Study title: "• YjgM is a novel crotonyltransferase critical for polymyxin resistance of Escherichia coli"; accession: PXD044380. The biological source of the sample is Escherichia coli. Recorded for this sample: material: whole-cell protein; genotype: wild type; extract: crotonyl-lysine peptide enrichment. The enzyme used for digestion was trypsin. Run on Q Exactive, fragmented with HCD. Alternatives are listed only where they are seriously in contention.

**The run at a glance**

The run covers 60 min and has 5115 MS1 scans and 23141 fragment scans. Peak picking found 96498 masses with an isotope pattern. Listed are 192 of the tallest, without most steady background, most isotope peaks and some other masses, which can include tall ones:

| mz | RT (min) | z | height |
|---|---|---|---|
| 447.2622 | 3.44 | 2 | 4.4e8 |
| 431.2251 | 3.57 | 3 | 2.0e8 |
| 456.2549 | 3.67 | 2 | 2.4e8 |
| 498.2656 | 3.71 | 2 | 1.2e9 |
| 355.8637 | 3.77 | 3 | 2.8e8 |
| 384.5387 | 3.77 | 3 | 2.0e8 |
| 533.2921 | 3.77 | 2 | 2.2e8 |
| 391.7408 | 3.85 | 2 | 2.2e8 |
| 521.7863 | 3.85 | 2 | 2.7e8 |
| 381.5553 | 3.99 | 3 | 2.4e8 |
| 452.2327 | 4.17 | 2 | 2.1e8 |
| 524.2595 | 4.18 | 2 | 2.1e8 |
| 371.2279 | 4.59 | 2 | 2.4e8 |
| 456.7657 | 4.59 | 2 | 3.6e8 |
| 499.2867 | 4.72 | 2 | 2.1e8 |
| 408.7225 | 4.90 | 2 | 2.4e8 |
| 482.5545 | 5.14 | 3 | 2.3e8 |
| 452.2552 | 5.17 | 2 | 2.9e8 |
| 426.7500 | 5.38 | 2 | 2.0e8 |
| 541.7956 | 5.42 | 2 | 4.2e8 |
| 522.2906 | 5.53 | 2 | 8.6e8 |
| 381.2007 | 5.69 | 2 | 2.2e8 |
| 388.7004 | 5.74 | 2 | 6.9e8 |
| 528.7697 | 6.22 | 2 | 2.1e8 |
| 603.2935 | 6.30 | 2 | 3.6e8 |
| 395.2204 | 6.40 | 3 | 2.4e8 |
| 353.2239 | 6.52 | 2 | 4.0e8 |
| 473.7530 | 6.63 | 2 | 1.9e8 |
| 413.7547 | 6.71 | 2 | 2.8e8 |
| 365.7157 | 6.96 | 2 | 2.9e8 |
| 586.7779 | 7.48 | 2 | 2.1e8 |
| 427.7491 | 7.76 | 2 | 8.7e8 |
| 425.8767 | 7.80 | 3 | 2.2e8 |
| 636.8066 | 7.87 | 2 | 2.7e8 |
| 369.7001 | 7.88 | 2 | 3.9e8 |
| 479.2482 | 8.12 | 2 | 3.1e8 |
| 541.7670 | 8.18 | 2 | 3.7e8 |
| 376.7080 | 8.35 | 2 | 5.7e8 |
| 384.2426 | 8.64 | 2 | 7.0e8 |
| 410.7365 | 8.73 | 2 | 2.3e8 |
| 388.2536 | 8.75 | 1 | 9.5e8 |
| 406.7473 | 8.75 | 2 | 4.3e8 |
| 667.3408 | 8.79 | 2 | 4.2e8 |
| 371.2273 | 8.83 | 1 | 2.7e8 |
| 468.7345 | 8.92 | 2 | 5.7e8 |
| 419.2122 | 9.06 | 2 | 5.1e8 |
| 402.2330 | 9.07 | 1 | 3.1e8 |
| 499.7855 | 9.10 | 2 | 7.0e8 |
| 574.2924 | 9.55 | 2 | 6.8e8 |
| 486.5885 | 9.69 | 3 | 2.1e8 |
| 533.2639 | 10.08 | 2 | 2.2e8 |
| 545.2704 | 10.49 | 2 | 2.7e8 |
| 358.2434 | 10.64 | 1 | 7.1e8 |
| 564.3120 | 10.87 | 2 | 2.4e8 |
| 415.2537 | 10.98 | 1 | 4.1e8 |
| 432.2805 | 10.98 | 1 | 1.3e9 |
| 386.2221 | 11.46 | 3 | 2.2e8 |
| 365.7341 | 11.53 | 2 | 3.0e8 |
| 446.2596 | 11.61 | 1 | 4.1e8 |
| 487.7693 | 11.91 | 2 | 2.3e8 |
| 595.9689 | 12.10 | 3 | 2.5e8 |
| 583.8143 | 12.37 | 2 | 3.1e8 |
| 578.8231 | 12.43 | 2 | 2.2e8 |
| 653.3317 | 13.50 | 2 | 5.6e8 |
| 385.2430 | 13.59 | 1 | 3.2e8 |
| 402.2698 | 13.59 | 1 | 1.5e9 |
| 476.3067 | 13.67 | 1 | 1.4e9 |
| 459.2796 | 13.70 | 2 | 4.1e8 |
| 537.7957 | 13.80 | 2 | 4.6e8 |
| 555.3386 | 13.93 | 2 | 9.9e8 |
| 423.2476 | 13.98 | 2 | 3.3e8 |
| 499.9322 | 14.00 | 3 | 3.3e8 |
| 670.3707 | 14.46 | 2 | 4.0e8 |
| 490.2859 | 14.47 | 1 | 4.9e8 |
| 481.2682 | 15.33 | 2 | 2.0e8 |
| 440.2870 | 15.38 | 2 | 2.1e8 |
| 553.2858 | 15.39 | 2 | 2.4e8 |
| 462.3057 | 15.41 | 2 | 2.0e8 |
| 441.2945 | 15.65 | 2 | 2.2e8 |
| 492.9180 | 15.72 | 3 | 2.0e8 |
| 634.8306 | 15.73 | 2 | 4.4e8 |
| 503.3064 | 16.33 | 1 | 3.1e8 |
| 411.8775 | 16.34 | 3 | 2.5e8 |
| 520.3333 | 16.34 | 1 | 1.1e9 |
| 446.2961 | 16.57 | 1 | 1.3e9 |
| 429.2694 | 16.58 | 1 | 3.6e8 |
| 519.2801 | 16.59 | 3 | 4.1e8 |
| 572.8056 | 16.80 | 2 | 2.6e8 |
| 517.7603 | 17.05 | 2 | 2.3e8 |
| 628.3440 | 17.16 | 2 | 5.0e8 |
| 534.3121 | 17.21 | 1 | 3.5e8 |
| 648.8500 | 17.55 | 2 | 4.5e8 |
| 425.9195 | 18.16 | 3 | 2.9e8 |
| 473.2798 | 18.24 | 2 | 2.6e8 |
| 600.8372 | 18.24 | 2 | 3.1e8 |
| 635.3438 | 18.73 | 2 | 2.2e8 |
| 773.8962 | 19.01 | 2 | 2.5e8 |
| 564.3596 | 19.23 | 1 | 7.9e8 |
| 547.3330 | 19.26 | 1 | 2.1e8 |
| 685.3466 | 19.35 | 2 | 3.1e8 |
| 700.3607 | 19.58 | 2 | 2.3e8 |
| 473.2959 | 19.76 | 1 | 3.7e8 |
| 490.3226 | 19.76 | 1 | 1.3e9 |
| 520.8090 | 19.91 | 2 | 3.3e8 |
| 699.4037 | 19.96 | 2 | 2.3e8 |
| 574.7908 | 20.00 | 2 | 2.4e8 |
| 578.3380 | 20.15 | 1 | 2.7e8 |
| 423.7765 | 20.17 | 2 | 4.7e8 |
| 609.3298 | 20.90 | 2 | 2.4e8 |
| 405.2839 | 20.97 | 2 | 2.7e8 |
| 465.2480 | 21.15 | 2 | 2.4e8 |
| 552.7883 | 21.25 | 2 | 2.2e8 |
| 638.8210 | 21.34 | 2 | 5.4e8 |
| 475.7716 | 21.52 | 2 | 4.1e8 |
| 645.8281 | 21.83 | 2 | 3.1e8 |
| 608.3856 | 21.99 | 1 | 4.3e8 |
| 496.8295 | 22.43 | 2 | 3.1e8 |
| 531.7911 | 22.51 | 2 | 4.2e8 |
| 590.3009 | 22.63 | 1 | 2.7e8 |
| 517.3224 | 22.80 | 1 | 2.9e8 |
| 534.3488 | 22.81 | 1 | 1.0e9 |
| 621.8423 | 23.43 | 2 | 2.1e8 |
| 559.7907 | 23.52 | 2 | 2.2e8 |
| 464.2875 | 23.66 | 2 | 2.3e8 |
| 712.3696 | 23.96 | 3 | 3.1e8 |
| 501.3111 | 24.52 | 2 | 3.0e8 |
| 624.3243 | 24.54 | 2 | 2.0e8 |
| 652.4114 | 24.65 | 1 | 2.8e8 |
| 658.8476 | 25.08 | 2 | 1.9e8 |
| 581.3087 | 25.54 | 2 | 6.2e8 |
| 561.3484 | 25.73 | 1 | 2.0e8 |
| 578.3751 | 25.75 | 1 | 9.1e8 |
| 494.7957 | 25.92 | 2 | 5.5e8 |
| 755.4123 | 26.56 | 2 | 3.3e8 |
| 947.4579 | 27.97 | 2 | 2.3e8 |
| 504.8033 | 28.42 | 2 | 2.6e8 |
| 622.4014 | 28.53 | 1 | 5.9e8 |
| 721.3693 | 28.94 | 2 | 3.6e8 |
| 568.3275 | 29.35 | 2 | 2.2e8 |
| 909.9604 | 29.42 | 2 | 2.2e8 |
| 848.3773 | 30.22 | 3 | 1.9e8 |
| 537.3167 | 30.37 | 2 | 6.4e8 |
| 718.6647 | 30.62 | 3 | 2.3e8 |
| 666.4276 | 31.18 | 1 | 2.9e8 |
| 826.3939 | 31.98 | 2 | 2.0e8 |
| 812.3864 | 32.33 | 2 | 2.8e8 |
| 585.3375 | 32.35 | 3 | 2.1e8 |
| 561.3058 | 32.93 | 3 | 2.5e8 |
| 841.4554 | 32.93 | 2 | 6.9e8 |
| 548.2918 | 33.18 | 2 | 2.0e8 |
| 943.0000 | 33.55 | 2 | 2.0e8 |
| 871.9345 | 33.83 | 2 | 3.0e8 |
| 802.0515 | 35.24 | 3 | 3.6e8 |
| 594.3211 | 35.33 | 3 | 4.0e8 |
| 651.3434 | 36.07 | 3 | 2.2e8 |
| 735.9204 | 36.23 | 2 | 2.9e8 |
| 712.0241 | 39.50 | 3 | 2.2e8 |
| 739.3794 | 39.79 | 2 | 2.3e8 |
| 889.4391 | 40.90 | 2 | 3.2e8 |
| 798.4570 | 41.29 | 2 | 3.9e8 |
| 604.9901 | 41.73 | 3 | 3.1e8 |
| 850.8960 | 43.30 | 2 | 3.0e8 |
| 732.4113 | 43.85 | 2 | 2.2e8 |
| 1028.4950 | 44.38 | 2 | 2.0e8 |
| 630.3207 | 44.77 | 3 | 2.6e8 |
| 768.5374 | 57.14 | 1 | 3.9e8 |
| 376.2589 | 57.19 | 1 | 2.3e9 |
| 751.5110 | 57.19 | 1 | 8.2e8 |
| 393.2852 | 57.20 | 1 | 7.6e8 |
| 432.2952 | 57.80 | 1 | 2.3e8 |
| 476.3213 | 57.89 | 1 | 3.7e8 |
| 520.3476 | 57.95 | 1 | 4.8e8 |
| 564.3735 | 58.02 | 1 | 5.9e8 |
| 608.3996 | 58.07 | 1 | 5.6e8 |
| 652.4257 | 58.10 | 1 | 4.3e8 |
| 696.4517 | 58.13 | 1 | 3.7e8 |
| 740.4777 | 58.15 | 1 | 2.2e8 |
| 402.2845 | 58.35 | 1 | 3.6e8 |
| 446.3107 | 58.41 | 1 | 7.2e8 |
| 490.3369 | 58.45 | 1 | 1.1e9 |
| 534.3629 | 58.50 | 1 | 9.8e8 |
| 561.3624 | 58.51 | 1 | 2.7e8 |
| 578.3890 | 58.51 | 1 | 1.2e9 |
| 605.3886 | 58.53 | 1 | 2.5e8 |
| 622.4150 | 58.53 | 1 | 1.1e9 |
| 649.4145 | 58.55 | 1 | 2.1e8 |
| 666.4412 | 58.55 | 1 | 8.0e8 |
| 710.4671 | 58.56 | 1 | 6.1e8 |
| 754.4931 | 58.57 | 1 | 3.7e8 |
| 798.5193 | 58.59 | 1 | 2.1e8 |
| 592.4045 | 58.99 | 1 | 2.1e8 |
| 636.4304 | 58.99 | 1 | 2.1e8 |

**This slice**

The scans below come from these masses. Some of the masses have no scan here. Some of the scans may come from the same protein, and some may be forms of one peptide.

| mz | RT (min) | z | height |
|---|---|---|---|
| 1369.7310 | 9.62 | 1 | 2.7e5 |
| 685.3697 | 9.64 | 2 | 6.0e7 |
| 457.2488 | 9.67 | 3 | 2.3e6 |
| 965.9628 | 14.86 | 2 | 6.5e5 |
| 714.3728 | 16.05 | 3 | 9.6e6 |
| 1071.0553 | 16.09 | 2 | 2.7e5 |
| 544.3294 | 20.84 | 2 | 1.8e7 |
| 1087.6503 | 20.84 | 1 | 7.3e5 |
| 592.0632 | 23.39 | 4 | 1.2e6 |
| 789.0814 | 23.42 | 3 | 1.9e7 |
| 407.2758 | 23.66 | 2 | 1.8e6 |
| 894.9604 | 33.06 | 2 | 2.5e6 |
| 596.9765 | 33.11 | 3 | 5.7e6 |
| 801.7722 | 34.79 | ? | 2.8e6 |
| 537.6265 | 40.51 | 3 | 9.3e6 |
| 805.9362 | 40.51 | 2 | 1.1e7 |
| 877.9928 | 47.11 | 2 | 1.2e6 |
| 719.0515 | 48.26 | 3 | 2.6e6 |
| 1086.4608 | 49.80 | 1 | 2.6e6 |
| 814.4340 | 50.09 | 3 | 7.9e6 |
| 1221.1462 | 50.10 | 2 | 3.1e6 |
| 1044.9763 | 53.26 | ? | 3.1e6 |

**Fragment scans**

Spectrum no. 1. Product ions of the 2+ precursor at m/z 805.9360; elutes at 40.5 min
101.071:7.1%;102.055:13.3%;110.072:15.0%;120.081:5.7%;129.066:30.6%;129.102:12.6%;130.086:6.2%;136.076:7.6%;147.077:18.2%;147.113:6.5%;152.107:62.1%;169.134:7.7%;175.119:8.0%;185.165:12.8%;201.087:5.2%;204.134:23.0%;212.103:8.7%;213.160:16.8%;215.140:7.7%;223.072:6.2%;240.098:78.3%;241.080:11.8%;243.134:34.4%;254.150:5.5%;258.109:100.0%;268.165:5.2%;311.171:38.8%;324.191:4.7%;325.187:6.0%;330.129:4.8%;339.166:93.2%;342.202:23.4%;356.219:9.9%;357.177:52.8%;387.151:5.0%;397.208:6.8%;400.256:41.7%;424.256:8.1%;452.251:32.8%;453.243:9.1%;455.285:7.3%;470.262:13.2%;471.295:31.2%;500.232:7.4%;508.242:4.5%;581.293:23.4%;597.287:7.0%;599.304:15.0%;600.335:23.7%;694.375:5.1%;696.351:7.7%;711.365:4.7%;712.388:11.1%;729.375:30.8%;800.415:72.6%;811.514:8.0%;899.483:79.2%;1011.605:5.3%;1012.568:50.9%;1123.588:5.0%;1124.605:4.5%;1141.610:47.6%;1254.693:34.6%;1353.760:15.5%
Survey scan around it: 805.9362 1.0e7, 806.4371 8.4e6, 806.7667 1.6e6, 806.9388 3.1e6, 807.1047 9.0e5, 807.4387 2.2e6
ID: EQVLEIVAEEAK[+68.0262]GK (near certain)
From: N-acetylneuraminate lyase (nanA, P0A6L5)
Fragment annotation: 101.071: immonium Q, 102.055: a1, 129.102: y1-H2O, 130.086: y1-NH3, 147.113: y1, 185.165: internal VL-CO, 201.087: internal AE, 204.134: y2, 213.160: internal VL, 215.140: internal LE-CO, 240.098: b2-H2O, 241.080: b2-NH3, 243.134: internal LE, 254.150: internal K[+68.0262]G, 258.109: b2, 268.165: internal AK[+68.0262], 324.191: internal VLE-H2O, 325.187: internal AK[+68.0262]G, 330.129: internal AEE, 339.166: b3-H2O, 342.202: internal VLE, 356.219: internal LEI, 357.177: b3, 397.208: internal EAK[+68.0262], 400.256: y3, 452.251: b4-H2O, 455.285: internal VLEI, 470.262: b4, 471.295: y4, 581.293: b5-H2O, 599.304: b5, 600.335: y5, 694.375: b6-H2O, 711.365: y6-H2O, 712.388: b6, 729.375: y6, 800.415: y7, 899.483: y8, 1012.568: y9, 1141.610: y10, 1254.693: y11, 1353.760: y12

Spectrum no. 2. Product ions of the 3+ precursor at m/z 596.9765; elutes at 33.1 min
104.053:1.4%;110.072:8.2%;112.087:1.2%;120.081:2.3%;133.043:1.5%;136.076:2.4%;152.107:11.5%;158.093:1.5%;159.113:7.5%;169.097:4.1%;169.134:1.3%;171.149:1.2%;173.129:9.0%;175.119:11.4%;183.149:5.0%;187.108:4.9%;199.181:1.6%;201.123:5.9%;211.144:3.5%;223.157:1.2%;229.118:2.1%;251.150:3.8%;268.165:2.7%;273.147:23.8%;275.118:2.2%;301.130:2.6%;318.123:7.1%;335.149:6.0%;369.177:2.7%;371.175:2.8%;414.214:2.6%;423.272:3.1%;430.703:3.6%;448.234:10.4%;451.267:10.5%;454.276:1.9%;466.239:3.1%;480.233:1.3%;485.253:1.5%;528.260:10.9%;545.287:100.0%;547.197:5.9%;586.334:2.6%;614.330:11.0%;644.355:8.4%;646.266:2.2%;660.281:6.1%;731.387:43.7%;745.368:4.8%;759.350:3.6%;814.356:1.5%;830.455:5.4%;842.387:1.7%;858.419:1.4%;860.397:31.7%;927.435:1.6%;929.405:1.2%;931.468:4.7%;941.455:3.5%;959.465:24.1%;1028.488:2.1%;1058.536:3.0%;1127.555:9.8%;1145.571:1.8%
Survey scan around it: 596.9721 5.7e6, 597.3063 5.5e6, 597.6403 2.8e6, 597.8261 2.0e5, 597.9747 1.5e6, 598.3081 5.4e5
ID: TVLHYMDVVSVPLC[+57.0215]R (near certain)
From: N-acetylneuraminate lyase (nanA, P0A6L5)
Fragment annotation: 104.053: immonium M, 110.072: immonium H, 112.087: immonium R-NH3, 133.043: immonium C(cam), 136.076: immonium Y, 158.093: y1-NH3, 159.113: internal VS-CO, 169.097: internal VS-H2O, 173.129: a2, 175.119: y1, 183.149: internal PL-CO, 187.108: internal VS, 201.123: b2, 211.144: internal PL, 223.157: internal LH-CO, 251.150: internal LH, 273.147: y4^2, 301.130: internal HY, 318.123: y2-NH3, 335.149: y2, 371.175: internal PLC[+57.0215], 414.214: internal LHY, 423.272: a4, 430.703: b7^2, 448.234: y3, 451.267: b4, 480.233: b8^2, 528.260: y4-NH3, 545.287: y4, 547.197: internal HYMD, 586.334: a5, 614.330: b5, 644.355: y5, 731.387: y6, 745.368: b6, 830.455: y7, 842.387: b7-H2O, 860.397: b7, 931.468: a8, 941.455: b8-H2O, 959.465: b8, 1058.536: b9, 1127.555: b10-H2O, 1145.571: b10

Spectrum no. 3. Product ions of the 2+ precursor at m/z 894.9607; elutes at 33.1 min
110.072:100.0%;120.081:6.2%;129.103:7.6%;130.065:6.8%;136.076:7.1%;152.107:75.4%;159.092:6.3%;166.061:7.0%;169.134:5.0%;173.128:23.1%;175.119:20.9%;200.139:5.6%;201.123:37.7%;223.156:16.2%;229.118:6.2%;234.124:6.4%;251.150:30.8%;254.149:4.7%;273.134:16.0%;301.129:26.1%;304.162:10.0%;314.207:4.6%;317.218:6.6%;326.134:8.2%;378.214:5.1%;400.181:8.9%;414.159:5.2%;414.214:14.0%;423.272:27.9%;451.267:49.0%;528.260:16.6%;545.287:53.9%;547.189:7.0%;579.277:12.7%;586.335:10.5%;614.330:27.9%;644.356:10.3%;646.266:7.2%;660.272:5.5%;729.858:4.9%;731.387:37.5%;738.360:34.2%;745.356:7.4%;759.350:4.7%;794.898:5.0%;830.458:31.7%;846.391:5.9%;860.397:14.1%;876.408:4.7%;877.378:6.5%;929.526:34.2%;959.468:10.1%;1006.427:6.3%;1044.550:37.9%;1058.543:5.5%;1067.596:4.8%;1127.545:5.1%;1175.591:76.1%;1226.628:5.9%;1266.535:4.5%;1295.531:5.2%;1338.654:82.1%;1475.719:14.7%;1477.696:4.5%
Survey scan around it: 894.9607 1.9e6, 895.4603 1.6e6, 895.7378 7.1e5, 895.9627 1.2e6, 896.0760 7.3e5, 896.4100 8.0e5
The same neutral mass as scan 2, at another charge and at about the same time. The peaks in common include scan 2's b7, b8, b9, y1, y4, y5, y6 and y7.
ID: TVLHYMDVVSVPLC[+57.0215]R (near certain)
From: N-acetylneuraminate lyase (nanA, P0A6L5)
Fragment annotation: 110.072: immonium H, 136.076: immonium Y, 173.128: a2, 175.119: y1, 201.123: b2, 223.156: internal LH-CO, 251.150: internal LH, 273.134: internal HY-CO, 301.129: internal HY, 314.207: b3, 414.214: internal LHY, 423.272: a4, 451.267: b4, 528.260: y4-NH3, 545.287: y4, 586.335: a5, 614.330: b5, 644.356: y5, 731.387: y6, 738.360: y12^2, 794.898: y13^2, 830.458: y7, 860.397: b7, 929.526: y8, 959.468: b8, 1044.550: y9, 1058.543: b9, 1175.591: y10, 1226.628: b11-H2O, 1338.654: y11, 1475.719: y12

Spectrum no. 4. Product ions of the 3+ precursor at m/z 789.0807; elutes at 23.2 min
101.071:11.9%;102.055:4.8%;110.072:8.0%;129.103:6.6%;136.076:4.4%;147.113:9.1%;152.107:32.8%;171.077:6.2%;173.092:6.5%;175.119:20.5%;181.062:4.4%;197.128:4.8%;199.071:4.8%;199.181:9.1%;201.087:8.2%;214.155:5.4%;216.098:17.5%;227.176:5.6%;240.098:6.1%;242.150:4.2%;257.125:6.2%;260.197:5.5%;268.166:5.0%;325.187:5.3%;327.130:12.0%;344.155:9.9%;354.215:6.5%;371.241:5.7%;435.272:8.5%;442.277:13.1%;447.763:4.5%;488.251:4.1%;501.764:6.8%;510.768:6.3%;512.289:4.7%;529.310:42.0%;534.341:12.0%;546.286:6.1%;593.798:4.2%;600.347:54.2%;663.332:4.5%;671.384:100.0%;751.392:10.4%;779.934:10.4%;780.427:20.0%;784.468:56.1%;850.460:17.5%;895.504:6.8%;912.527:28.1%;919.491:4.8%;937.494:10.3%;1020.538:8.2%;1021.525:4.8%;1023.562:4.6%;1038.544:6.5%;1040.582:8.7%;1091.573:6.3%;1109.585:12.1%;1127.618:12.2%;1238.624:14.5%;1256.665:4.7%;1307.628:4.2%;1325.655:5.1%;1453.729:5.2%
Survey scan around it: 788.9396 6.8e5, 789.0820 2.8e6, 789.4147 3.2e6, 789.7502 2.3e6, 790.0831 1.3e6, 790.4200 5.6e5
ID: LIAHVGC[+57.0215]VSTAESQQLAASAK[+68.0262]R (near certain)
From: N-acetylneuraminate lyase (nanA, P0A6L5)
Fragment annotation: 101.071: immonium Q, 102.055: immonium E, 110.072: immonium H, 173.092: internal TA, 175.119: y1, 199.181: a2, 201.087: internal AE, 214.155: internal QL-CO, 216.098: internal SQ, 227.176: b2, 242.150: internal QL, 257.125: internal QQ, 268.166: internal AK[+68.0262], 344.155: internal SQQ, 354.215: y2-NH3, 371.241: y2, 435.272: b4, 442.277: y3, 447.763: y8-H2O^2, 510.768: b10-H2O^2, 512.289: y4-NH3, 529.310: y4, 534.341: b5, 546.286: b11-H2O^2, 600.347: y5, 663.332: b13^2, 671.384: y6, 751.392: b7, 784.468: y7, 850.460: b8, 895.504: y8-NH3, 912.527: y8, 919.491: b9-H2O, 937.494: b9, 1020.538: b10-H2O, 1023.562: y9-NH3, 1038.544: b10, 1040.582: y9, 1091.573: b11-H2O, 1109.585: b11, 1127.618: y10, 1238.624: b12, 1256.665: y11, 1325.655: b13

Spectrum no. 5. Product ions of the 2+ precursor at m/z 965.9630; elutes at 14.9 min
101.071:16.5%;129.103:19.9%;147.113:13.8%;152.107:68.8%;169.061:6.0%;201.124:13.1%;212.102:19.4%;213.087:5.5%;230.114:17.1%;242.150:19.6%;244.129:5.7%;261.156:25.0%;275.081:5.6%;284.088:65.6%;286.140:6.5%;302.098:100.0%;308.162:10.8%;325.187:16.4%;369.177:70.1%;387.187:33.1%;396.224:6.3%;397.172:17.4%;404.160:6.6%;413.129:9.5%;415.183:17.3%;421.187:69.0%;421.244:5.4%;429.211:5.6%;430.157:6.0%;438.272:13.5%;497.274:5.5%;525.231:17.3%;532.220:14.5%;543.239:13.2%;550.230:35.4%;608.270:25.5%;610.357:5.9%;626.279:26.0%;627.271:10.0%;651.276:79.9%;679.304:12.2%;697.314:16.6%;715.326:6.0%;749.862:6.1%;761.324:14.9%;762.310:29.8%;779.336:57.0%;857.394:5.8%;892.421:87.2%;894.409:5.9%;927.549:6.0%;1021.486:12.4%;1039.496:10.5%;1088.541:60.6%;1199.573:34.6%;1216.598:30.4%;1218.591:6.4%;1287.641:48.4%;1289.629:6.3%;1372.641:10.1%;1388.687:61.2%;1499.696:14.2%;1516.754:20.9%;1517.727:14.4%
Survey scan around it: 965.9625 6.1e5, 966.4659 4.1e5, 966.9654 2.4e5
ID: EGDIQTAQK[+68.0262]LQTEC[+57.0215]NK (near certain)
From: N-acetylneuraminate lyase (nanA, P0A6L5)
Fragment annotation: 101.071: immonium Q, 129.103: y1-H2O, 147.113: y1, 169.061: b2-H2O, 212.102: internal QT-H2O, 230.114: internal QT, 242.150: internal IQ, 244.129: y2-NH3, 261.156: y2, 275.081: internal C[+57.0215]N, 284.088: b3-H2O, 286.140: internal GDI, 302.098: b3, 325.187: internal QK[+68.0262], 387.187: a4, 396.224: internal AQK[+68.0262], 397.172: b4-H2O, 404.160: y3-NH3, 415.183: b4, 421.187: y3, 429.211: internal QTAQ, 438.272: internal QK[+68.0262]L, 497.274: internal TAQK[+68.0262], 525.231: b5-H2O, 532.220: y4-H2O, 543.239: b5, 550.230: y4, 626.279: b6-H2O, 651.276: y5, 697.314: b7-H2O, 715.326: b7, 761.324: y6-H2O, 762.310: y6-NH3, 779.336: y6, 892.421: y7, 1021.486: b9-H2O, 1088.541: y8, 1199.573: y9-NH3, 1216.598: y9, 1287.641: y10, 1388.687: y11, 1516.754: y12

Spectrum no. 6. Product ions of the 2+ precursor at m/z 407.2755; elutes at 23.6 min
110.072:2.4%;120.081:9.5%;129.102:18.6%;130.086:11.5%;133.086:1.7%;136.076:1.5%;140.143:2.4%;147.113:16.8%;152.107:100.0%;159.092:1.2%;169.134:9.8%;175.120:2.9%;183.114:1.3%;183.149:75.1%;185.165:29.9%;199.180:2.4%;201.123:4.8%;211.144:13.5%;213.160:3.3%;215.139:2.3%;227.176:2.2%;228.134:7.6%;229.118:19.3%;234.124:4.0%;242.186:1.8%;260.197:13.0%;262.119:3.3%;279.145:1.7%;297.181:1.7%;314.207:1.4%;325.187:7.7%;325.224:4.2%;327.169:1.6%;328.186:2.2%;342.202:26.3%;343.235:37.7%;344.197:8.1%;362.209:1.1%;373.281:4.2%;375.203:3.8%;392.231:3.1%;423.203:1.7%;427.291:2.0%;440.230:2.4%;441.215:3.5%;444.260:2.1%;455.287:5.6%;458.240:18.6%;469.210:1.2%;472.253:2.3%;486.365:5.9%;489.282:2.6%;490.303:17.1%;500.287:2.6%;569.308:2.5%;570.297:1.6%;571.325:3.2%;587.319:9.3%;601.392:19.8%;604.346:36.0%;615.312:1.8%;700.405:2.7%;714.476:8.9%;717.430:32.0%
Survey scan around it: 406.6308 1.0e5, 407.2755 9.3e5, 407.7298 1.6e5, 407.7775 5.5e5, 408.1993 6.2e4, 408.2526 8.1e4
ID: VIDLLIK (near certain)
From: N-acetylneuraminate lyase (nanA, P0A6L5)
Fragment annotation: 129.102: y1-H2O, 130.086: y1-NH3, 147.113: y1, 185.165: a2, 213.160: b2, 242.186: y2-H2O, 260.197: y2, 328.186: b3, 373.281: y3, 486.365: y4, 601.392: y5, 714.476: y6

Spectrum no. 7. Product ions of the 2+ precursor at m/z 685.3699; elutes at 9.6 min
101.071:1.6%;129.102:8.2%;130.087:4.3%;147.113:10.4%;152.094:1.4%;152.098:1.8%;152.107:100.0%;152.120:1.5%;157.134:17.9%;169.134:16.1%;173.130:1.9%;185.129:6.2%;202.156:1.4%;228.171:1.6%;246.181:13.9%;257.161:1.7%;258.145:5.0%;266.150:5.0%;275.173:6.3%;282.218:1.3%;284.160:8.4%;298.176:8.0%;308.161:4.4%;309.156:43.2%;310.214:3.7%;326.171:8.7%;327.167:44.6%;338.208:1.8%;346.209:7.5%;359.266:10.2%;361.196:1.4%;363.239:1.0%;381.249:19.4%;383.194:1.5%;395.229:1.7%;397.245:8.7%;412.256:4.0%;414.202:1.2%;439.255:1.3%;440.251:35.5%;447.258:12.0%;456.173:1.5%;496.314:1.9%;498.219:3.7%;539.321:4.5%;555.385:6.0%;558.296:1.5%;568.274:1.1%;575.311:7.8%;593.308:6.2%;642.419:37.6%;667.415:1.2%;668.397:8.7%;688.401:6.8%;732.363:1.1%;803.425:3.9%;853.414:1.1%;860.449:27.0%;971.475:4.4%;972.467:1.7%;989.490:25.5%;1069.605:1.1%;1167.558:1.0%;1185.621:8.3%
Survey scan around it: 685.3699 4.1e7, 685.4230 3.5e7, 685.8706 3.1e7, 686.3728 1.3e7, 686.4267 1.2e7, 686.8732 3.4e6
ID: ALK[+68.0262]EGDIQTAQK (near certain)
From: N-acetylneuraminate lyase (nanA, P0A6L5)
Fragment annotation: 101.071: immonium Q, 129.102: y1-H2O, 130.087: y1-NH3, 147.113: y1, 157.134: a2, 185.129: b2, 257.161: y2-H2O, 258.145: y2-NH3, 275.173: y2, 346.209: y3, 363.239: b3-H2O, 381.249: b3, 383.194: internal K[+68.0262]EG, 414.202: internal GDIQ, 439.255: internal LK[+68.0262]E, 447.258: y4, 498.219: internal K[+68.0262]EGD, 558.296: y5-NH3, 575.311: y5, 593.308: y10^2, 688.401: y6, 803.425: y7, 860.449: y8, 971.475: y9-H2O, 972.467: y9-NH3, 989.490: y9, 1185.621: y10

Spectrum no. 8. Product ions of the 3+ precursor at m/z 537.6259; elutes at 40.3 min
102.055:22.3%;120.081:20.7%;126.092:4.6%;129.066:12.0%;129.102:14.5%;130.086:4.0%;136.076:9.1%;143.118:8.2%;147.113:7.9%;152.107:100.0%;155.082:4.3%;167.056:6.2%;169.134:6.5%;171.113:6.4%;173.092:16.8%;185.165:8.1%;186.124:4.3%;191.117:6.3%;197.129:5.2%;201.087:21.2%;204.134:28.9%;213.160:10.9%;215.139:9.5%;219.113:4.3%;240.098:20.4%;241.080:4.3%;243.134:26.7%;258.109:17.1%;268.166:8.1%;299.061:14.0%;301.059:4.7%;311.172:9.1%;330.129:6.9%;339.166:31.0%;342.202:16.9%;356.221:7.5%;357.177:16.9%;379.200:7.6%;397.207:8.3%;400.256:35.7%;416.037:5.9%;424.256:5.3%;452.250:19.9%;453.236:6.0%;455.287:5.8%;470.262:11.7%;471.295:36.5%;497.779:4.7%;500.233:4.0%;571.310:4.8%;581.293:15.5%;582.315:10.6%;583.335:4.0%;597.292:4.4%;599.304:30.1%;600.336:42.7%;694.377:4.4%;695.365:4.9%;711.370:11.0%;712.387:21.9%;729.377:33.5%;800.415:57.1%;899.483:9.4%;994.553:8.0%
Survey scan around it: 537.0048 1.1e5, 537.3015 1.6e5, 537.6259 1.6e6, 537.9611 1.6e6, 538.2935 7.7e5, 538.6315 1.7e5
Same neutral mass as scan 1, in a different charge state and at about the same time. The peaks in common include scan 1's y1, y2, y3, y4, y5, y6, y7 and y8.
ID: EQVLEIVAEEAK[+68.0262]GK (near certain)
From: N-acetylneuraminate lyase (nanA, P0A6L5)
Fragment annotation: 102.055: a1, 129.102: y1-H2O, 130.086: y1-NH3, 143.118: internal VA-CO, 147.113: y1, 171.113: internal VA, 173.092: internal AE-CO, 185.165: internal VL-CO, 186.124: y2-H2O, 201.087: internal AE, 204.134: y2, 213.160: internal VL, 215.139: internal LE-CO, 240.098: b2-H2O, 241.080: b2-NH3, 243.134: internal LE, 258.109: b2, 268.166: internal AK[+68.0262], 330.129: internal AEE, 339.166: b3-H2O, 342.202: internal VLE, 356.221: internal LEI, 357.177: b3, 379.200: internal EAK[+68.0262]-H2O, 397.207: internal EAK[+68.0262], 400.256: y3, 452.250: b4-H2O, 453.236: b4-NH3, 455.287: internal VLEI, 470.262: b4, 471.295: y4, 497.779: y9-H2O^2, 571.310: y10^2, 581.293: b5-H2O, 599.304: b5, 600.336: y5, 694.377: b6-H2O, 695.365: b6-NH3, 711.370: y6-H2O, 712.387: b6, 729.377: y6, 800.415: y7, 899.483: y8, 994.553: y9-H2O

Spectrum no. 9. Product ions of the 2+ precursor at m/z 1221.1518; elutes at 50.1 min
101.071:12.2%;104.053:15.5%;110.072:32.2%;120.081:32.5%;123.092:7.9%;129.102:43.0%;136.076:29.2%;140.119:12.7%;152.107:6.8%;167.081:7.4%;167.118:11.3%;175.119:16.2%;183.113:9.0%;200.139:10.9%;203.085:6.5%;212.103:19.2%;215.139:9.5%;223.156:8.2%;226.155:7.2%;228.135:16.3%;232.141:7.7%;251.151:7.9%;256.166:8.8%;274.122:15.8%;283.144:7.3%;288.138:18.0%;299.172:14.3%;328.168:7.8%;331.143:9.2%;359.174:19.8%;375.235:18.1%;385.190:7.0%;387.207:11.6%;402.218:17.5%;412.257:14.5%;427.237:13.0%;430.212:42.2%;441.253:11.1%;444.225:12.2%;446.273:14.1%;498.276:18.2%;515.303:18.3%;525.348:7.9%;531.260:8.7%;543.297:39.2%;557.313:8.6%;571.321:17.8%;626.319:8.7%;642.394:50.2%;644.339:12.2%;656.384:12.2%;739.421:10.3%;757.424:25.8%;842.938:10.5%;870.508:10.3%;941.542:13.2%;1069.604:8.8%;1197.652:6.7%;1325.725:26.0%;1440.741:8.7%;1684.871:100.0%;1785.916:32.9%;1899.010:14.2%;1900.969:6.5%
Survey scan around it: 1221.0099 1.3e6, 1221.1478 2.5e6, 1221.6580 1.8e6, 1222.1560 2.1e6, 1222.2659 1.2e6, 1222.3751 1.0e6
ID: GVMAALLTPFDQQQALDK[+68.0262]ASLR (near certain)
From: N-acetylneuraminate lyase (nanA, P0A6L5)
Fragment annotation: 101.071: immonium Q, 104.053: immonium M, 120.081: immonium F, 129.102: a2, 175.119: y1, 203.085: internal MA, 215.139: internal LT, 256.166: internal AAL, 274.122: internal MAA, 288.138: b3, 359.174: b4, 375.235: y3, 387.207: internal MAAL, 402.218: a5, 430.212: b5, 446.273: y4, 515.303: a6, 543.297: b6, 642.394: y5, 656.384: b7, 739.421: b8-H2O, 757.424: b8, 842.938: y14^2, 870.508: y7, 941.542: y8, 1069.604: y9, 1197.652: y10, 1325.725: y11, 1440.741: y12, 1684.871: b16, 1785.916: y15, 1899.010: y16

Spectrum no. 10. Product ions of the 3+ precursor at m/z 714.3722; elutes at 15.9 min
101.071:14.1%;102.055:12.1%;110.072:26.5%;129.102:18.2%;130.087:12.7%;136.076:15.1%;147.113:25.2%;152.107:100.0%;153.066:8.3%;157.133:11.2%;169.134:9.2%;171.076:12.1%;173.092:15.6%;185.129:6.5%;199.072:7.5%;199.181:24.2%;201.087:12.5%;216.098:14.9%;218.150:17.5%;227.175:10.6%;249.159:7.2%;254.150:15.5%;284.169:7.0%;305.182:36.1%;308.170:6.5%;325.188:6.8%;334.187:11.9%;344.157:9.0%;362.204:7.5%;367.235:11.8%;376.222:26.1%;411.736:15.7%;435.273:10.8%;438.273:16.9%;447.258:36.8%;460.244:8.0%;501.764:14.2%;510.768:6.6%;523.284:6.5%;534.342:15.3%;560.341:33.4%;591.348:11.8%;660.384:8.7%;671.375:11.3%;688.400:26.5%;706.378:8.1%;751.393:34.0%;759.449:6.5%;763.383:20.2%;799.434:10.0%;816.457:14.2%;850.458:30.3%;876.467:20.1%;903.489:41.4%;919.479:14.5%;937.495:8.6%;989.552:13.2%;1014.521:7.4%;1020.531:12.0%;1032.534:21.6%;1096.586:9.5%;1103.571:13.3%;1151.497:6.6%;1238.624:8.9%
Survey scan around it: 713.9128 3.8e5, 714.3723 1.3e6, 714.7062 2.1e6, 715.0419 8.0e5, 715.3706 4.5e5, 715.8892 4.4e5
Compared with scan 4, the neutral mass is about 224.13 Da lighter. The peaks in common include that scan's b2, b4, b5, b7, b8, b9 and b12. Moved by the same mass: that scan's y2 to 147.113 (y1 here), y3 to 218.150 (y2 here), y4 to 305.182 (y3 here), y5 to 376.222 (y4 here), y6 to 447.258 (y5 here).
ID: LIAHVGC[+57.0215]VSTAESQQLAASAK (near certain)
From: N-acetylneuraminate lyase (nanA, P0A6L5)
Fragment annotation: 101.071: immonium Q, 102.055: immonium E, 110.072: immonium H, 129.102: y1-H2O, 130.087: y1-NH3, 147.113: y1, 157.133: internal IA-CO, 173.092: internal TA, 185.129: internal IA, 199.181: a2, 201.087: internal AE, 216.098: internal SQ, 218.150: y2, 227.175: b2, 305.182: y3, 308.170: internal AHV, 344.157: internal SQQ, 376.222: y4, 435.273: b4, 447.258: y5, 460.244: b9-H2O^2, 510.768: b10-H2O^2, 534.342: b5, 560.341: y6, 671.375: y7-NH3, 688.400: y7, 751.393: b7, 799.434: y8-NH3, 816.457: y8, 850.458: b8, 903.489: y9, 919.479: b9-H2O, 937.495: b9, 1014.521: y20^2, 1020.531: b10-H2O, 1032.534: y10, 1103.571: y11, 1238.624: b12

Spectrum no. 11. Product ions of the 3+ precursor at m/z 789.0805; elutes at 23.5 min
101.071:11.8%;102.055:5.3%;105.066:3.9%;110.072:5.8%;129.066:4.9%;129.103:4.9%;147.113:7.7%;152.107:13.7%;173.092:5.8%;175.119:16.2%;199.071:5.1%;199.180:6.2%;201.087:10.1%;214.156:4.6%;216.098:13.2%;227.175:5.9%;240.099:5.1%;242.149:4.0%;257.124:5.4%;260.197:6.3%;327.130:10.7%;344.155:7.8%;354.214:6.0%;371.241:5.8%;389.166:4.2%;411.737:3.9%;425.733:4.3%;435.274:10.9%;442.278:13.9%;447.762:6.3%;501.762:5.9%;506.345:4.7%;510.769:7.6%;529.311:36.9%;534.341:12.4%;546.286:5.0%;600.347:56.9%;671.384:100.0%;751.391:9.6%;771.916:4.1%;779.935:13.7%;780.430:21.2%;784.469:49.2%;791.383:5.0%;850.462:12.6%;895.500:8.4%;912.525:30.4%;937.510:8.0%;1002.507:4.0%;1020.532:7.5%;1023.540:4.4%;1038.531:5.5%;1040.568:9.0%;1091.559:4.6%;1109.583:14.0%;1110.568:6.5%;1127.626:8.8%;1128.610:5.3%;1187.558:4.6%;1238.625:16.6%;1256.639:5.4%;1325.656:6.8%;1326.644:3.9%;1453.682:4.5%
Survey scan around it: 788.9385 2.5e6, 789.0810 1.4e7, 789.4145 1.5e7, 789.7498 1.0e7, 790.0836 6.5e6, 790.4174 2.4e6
The same precursor as scan 4 and at about the same time. Shared peaks include scan 4's y2, y3, y4, y5, y6, y7, y8 and y10.
ID: LIAHVGC[+57.0215]VSTAESQQLAASAK[+68.0262]R (near certain)
From: N-acetylneuraminate lyase (nanA, P0A6L5)
Fragment annotation: 101.071: immonium Q, 102.055: immonium E, 110.072: immonium H, 173.092: internal TA, 175.119: y1, 199.180: a2, 201.087: internal AE, 214.156: internal QL-CO, 216.098: internal SQ, 227.175: b2, 242.149: internal QL, 257.124: internal QQ, 344.155: internal SQQ, 354.214: y2-NH3, 371.241: y2, 389.166: internal STAE, 425.733: b8^2, 435.274: b4, 442.278: y3, 447.762: y8-H2O^2, 506.345: a5, 510.769: b10-H2O^2, 529.311: y4, 534.341: b5, 546.286: b11-H2O^2, 600.347: y5, 671.384: y6, 751.391: b7, 784.469: y7, 791.383: b15^2, 850.462: b8, 895.500: y8-NH3, 912.525: y8, 937.510: b9, 1020.532: b10-H2O, 1038.531: b10, 1091.559: b11-H2O, 1109.583: b11, 1127.626: y10, 1238.625: b12, 1325.656: b13

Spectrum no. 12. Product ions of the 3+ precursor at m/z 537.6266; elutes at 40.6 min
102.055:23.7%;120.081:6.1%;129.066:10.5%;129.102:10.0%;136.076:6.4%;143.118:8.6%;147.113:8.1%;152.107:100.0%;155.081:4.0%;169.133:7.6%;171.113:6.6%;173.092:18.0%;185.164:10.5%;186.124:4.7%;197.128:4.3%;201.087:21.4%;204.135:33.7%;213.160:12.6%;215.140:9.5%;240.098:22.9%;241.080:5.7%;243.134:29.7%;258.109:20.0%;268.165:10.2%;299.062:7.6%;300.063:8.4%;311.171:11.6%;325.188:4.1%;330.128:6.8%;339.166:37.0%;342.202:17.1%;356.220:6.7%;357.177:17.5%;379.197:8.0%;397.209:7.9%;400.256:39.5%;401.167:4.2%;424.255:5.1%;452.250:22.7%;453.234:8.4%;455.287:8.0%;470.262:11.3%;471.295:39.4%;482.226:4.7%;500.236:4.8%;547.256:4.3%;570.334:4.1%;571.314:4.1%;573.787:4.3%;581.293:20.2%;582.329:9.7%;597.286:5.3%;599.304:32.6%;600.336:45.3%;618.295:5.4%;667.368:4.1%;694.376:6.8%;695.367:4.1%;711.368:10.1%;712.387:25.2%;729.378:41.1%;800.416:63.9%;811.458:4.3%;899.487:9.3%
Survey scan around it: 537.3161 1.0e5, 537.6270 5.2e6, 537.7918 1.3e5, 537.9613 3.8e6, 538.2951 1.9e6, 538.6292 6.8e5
The same neutral mass as scan 1, in a different charge state and at about the same time. The peaks in common include that scan's y1, y2, y3, y4, y5, y6, y7 and y8.
ID: EQVLEIVAEEAK[+68.0262]GK (near certain)
From: N-acetylneuraminate lyase (nanA, P0A6L5)
Fragment annotation: 102.055: a1, 129.102: y1-H2O, 143.118: internal VA-CO, 147.113: y1, 171.113: internal VA, 173.092: internal AE-CO, 185.164: internal VL-CO, 186.124: y2-H2O, 201.087: internal AE, 204.135: y2, 213.160: internal VL, 215.140: internal LE-CO, 240.098: b2-H2O, 241.080: b2-NH3, 243.134: internal LE, 258.109: b2, 268.165: internal AK[+68.0262], 325.188: internal AK[+68.0262]G, 330.128: internal AEE, 339.166: b3-H2O, 342.202: internal VLE, 356.220: internal LEI, 357.177: b3, 379.197: internal EAK[+68.0262]-H2O, 397.209: internal EAK[+68.0262], 400.256: y3, 401.167: internal AEEA, 452.250: b4-H2O, 453.234: b4-NH3, 455.287: internal VLEI, 470.262: b4, 471.295: y4, 571.314: y10^2, 581.293: b5-H2O, 582.329: y5-H2O, 599.304: b5, 600.336: y5, 694.376: b6-H2O, 695.367: b6-NH3, 711.368: y6-H2O, 712.387: b6, 729.378: y6, 800.416: y7, 811.458: b7, 899.487: y8

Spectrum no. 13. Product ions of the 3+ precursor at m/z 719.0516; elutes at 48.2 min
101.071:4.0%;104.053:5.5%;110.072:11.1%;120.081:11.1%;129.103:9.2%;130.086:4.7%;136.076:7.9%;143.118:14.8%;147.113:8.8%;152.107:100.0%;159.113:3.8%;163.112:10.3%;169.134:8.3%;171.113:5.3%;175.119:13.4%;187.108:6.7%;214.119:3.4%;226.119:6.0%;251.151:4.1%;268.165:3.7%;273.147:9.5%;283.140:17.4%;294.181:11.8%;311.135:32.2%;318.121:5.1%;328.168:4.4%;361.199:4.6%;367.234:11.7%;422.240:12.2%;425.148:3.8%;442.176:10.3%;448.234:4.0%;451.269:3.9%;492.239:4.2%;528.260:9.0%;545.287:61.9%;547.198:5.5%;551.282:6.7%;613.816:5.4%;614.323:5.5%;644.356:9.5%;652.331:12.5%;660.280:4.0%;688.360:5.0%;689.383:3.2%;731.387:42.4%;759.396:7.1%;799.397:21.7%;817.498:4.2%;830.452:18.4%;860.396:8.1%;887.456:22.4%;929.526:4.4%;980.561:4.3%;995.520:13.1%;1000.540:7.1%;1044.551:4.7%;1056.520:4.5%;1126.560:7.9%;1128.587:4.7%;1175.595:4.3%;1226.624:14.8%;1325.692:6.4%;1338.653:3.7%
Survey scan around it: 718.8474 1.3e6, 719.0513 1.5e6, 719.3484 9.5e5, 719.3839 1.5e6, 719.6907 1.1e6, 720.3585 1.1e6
Against scan 2, this peptide measures about 366.23 Da heavier. Recurring here: that scan's y1, y3, y4, y4^2, y5, y6 and y7. Moved by the same mass, divided by the ion's charge: scan 2's b4 to 817.498 (b7 here), b5 to 980.561 (b8 here), b7 to 1226.624 (b10 here), b7^2 to 613.816 (b10^2 here), b8 to 1325.692 (b11 here).
ID: GLK[+68.0262]TVLHYMDVVSVPLC[+57.0215]R (near certain)
From: N-acetylneuraminate lyase (nanA, P0A6L5)
Fragment annotation: 104.053: immonium M, 110.072: immonium H, 136.076: immonium Y, 143.118: a2, 171.113: b2, 175.119: y1, 273.147: y4^2, 318.121: y2-NH3, 367.234: b3, 448.234: y3, 451.269: internal TVLH, 528.260: y4-NH3, 545.287: y4, 547.198: internal HYMD, 613.816: b10^2, 614.323: b10^2 iso1, 644.356: y5, 731.387: y6, 817.498: b7, 830.452: y7, 929.526: y8, 980.561: b8, 1044.551: y9, 1175.595: y10, 1226.624: b10, 1325.692: b11, 1338.653: y11

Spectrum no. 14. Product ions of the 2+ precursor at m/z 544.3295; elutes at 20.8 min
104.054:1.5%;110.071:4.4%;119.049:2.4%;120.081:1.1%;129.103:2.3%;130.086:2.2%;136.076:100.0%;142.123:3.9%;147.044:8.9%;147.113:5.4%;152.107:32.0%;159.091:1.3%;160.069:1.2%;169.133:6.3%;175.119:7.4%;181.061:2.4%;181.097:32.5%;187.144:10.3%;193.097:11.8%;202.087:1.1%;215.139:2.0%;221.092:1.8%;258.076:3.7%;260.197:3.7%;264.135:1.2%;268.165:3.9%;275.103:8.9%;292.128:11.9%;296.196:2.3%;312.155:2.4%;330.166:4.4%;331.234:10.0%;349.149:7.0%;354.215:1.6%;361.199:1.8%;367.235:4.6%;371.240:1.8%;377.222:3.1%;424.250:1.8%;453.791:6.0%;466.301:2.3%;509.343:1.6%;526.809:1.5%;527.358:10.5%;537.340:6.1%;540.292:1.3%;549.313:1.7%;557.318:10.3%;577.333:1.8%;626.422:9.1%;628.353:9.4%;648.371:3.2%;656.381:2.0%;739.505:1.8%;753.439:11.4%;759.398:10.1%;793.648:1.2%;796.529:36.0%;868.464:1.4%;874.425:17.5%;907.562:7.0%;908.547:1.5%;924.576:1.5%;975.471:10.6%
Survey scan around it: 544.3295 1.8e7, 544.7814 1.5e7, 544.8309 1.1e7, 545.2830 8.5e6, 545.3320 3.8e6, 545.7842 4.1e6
ID: YQGIVK[+68.0262]ALK (near certain)
From: N-acetylneuraminate lyase (nanA, P0A6L5)
Fragment annotation: 129.103: y1-H2O, 130.086: y1-NH3, 136.076: immonium Y, 147.113: y1, 260.197: y2, 264.135: a2, 268.165: internal K[+68.0262]A, 275.103: b2-NH3, 292.128: b2, 296.196: internal VK[+68.0262], 331.234: y3, 349.149: b3, 367.235: internal VK[+68.0262]A, 466.301: internal GIVK[+68.0262], 509.343: y4-H2O, 527.358: y4, 626.422: y5, 739.505: y6, 796.529: y7, 907.562: y8-NH3, 924.576: y8

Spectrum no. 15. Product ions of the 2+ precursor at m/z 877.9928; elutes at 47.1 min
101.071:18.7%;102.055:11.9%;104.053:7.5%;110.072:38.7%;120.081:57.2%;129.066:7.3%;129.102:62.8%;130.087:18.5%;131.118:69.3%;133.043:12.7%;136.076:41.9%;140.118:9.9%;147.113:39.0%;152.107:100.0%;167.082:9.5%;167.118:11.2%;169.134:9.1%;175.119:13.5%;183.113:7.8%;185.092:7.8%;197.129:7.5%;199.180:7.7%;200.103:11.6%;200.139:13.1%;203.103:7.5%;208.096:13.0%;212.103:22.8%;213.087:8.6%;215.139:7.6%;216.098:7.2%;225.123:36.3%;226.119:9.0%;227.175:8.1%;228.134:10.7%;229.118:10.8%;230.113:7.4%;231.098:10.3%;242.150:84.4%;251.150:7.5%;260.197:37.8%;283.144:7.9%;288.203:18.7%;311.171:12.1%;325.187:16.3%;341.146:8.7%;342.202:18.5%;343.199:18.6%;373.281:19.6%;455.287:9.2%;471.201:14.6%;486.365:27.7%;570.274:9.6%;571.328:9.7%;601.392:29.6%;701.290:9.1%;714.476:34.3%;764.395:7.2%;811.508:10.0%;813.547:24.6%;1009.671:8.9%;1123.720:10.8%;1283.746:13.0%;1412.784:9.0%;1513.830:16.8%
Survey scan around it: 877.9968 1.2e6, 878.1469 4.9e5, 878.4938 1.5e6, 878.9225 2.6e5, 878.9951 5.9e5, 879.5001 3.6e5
Relative to scan 6, this peptide measures about 941.43 Da heavier. Shared peaks include scan 6's y1, y2, y3, y4, y5 and y6.
ID: LQTEC[+57.0215]NK[+68.0262]VIDLLIK (near certain)
From: N-acetylneuraminate lyase (nanA, P0A6L5)
Fragment annotation: 101.071: immonium Q, 102.055: immonium E, 129.102: y1-H2O, 130.087: y1-NH3, 133.043: immonium C(cam), 147.113: y1, 225.123: b2-NH3, 242.150: b2, 260.197: y2, 325.187: b3-H2O, 342.202: internal IDL, 343.199: b3, 373.281: y3, 455.287: internal IDLL, 471.201: internal C[+57.0215]NK[+68.0262], 486.365: y4, 570.274: internal C[+57.0215]NK[+68.0262]V, 601.392: y5, 714.476: y6, 813.547: y7, 1009.671: y8, 1283.746: y10, 1412.784: y11, 1513.830: y12

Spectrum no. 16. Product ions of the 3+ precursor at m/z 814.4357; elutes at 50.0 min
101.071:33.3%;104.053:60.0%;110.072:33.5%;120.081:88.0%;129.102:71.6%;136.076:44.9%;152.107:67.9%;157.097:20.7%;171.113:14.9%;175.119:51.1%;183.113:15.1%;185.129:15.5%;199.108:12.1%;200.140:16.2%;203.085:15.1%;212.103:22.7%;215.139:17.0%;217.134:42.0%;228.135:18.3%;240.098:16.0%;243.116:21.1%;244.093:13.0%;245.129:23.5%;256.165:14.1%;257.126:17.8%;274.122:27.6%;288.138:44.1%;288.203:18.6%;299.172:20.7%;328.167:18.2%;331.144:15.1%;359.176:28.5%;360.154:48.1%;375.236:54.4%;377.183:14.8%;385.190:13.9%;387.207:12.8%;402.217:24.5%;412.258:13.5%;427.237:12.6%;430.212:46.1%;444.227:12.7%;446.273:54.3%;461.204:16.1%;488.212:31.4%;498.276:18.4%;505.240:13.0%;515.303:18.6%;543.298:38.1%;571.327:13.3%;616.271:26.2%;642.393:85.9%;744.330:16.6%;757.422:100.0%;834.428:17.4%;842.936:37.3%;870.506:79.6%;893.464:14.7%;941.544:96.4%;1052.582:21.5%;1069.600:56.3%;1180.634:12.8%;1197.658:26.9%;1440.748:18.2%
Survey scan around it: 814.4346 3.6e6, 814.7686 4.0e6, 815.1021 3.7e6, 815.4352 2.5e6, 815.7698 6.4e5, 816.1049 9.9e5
Same neutral mass as scan 9, in a different charge state and at about the same time. The peaks in common include that scan's y4, y5, y7, y8, y9, y10, y12 and y14^2.
ID: GVMAALLTPFDQQQALDK[+68.0262]ASLR (near certain)
From: N-acetylneuraminate lyase (nanA, P0A6L5)
Fragment annotation: 101.071: immonium Q, 104.053: immonium M, 120.081: immonium F, 129.102: a2, 157.097: b2, 171.113: internal TP-CO, 175.119: y1, 185.129: internal AL, 199.108: internal TP, 203.085: internal MA, 215.139: internal LT, 217.134: internal PF-CO, 244.093: internal DQ, 245.129: internal PF, 256.165: internal AAL, 257.126: internal QQ, 274.122: internal MAA, 288.138: b3, 288.203: y2, 359.176: b4, 360.154: internal PFD, 375.236: y3, 387.207: internal MAAL, 402.217: a5, 430.212: b5, 446.273: y4, 461.204: internal TPFD, 488.212: internal PFDQ, 515.303: a6, 543.298: b6, 616.271: internal PFDQQ, 642.393: y5, 744.330: internal PFDQQQ, 757.422: b8, 834.428: y14-NH3^2, 842.936: y14^2, 870.506: y7, 893.464: y15^2, 941.544: y8, 1052.582: y9-NH3, 1069.600: y9, 1180.634: y10-NH3, 1197.658: y10, 1440.748: y12

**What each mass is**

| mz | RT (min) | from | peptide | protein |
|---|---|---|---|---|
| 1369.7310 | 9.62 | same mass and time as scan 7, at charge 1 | ALK[+68.0262]EGDIQTAQK | nanA |
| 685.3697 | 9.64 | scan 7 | ALK[+68.0262]EGDIQTAQK | nanA |
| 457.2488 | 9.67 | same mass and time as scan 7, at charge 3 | ALK[+68.0262]EGDIQTAQK | nanA |
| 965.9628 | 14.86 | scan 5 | EGDIQTAQK[+68.0262]LQTEC[+57.0215]NK | nanA |
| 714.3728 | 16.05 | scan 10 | LIAHVGC[+57.0215]VSTAESQQLAASAK | nanA |
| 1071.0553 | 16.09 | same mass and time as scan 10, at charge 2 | LIAHVGC[+57.0215]VSTAESQQLAASAK | nanA |
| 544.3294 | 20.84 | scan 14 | YQGIVK[+68.0262]ALK | nanA |
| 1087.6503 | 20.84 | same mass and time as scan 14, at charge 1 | YQGIVK[+68.0262]ALK | nanA |
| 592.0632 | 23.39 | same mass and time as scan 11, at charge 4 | LIAHVGC[+57.0215]VSTAESQQLAASAK[+68.0262]R | nanA |
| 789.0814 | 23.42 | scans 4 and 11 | LIAHVGC[+57.0215]VSTAESQQLAASAK[+68.0262]R | nanA |
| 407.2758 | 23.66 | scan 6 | VIDLLIK | nanA |
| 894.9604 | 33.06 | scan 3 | TVLHYMDVVSVPLC[+57.0215]R | nanA |
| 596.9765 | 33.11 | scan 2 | TVLHYMDVVSVPLC[+57.0215]R | nanA |
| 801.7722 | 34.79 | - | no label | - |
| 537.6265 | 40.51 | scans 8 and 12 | EQVLEIVAEEAK[+68.0262]GK | nanA |
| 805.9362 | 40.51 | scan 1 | EQVLEIVAEEAK[+68.0262]GK | nanA |
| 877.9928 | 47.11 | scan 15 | LQTEC[+57.0215]NK[+68.0262]VIDLLIK | nanA |
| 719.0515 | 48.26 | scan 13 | GLK[+68.0262]TVLHYMDVVSVPLC[+57.0215]R | nanA |
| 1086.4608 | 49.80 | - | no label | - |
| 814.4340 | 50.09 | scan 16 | GVMAALLTPFDQQQALDK[+68.0262]ASLR | nanA |
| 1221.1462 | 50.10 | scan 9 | GVMAALLTPFDQQQALDK[+68.0262]ASLR | nanA |
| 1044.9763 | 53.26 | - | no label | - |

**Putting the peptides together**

- Scans 1, 2, 3, 4, 5, 6, 7, 8, 9, 10, 11, 12, 13, 14, 15 and 16: 11 peptides of N-acetylneuraminate lyase (nanA, P0A6L5). These scans cover residues 7-28, 60-73, 76-97, 217-248 and 254-271 of its 297 residues.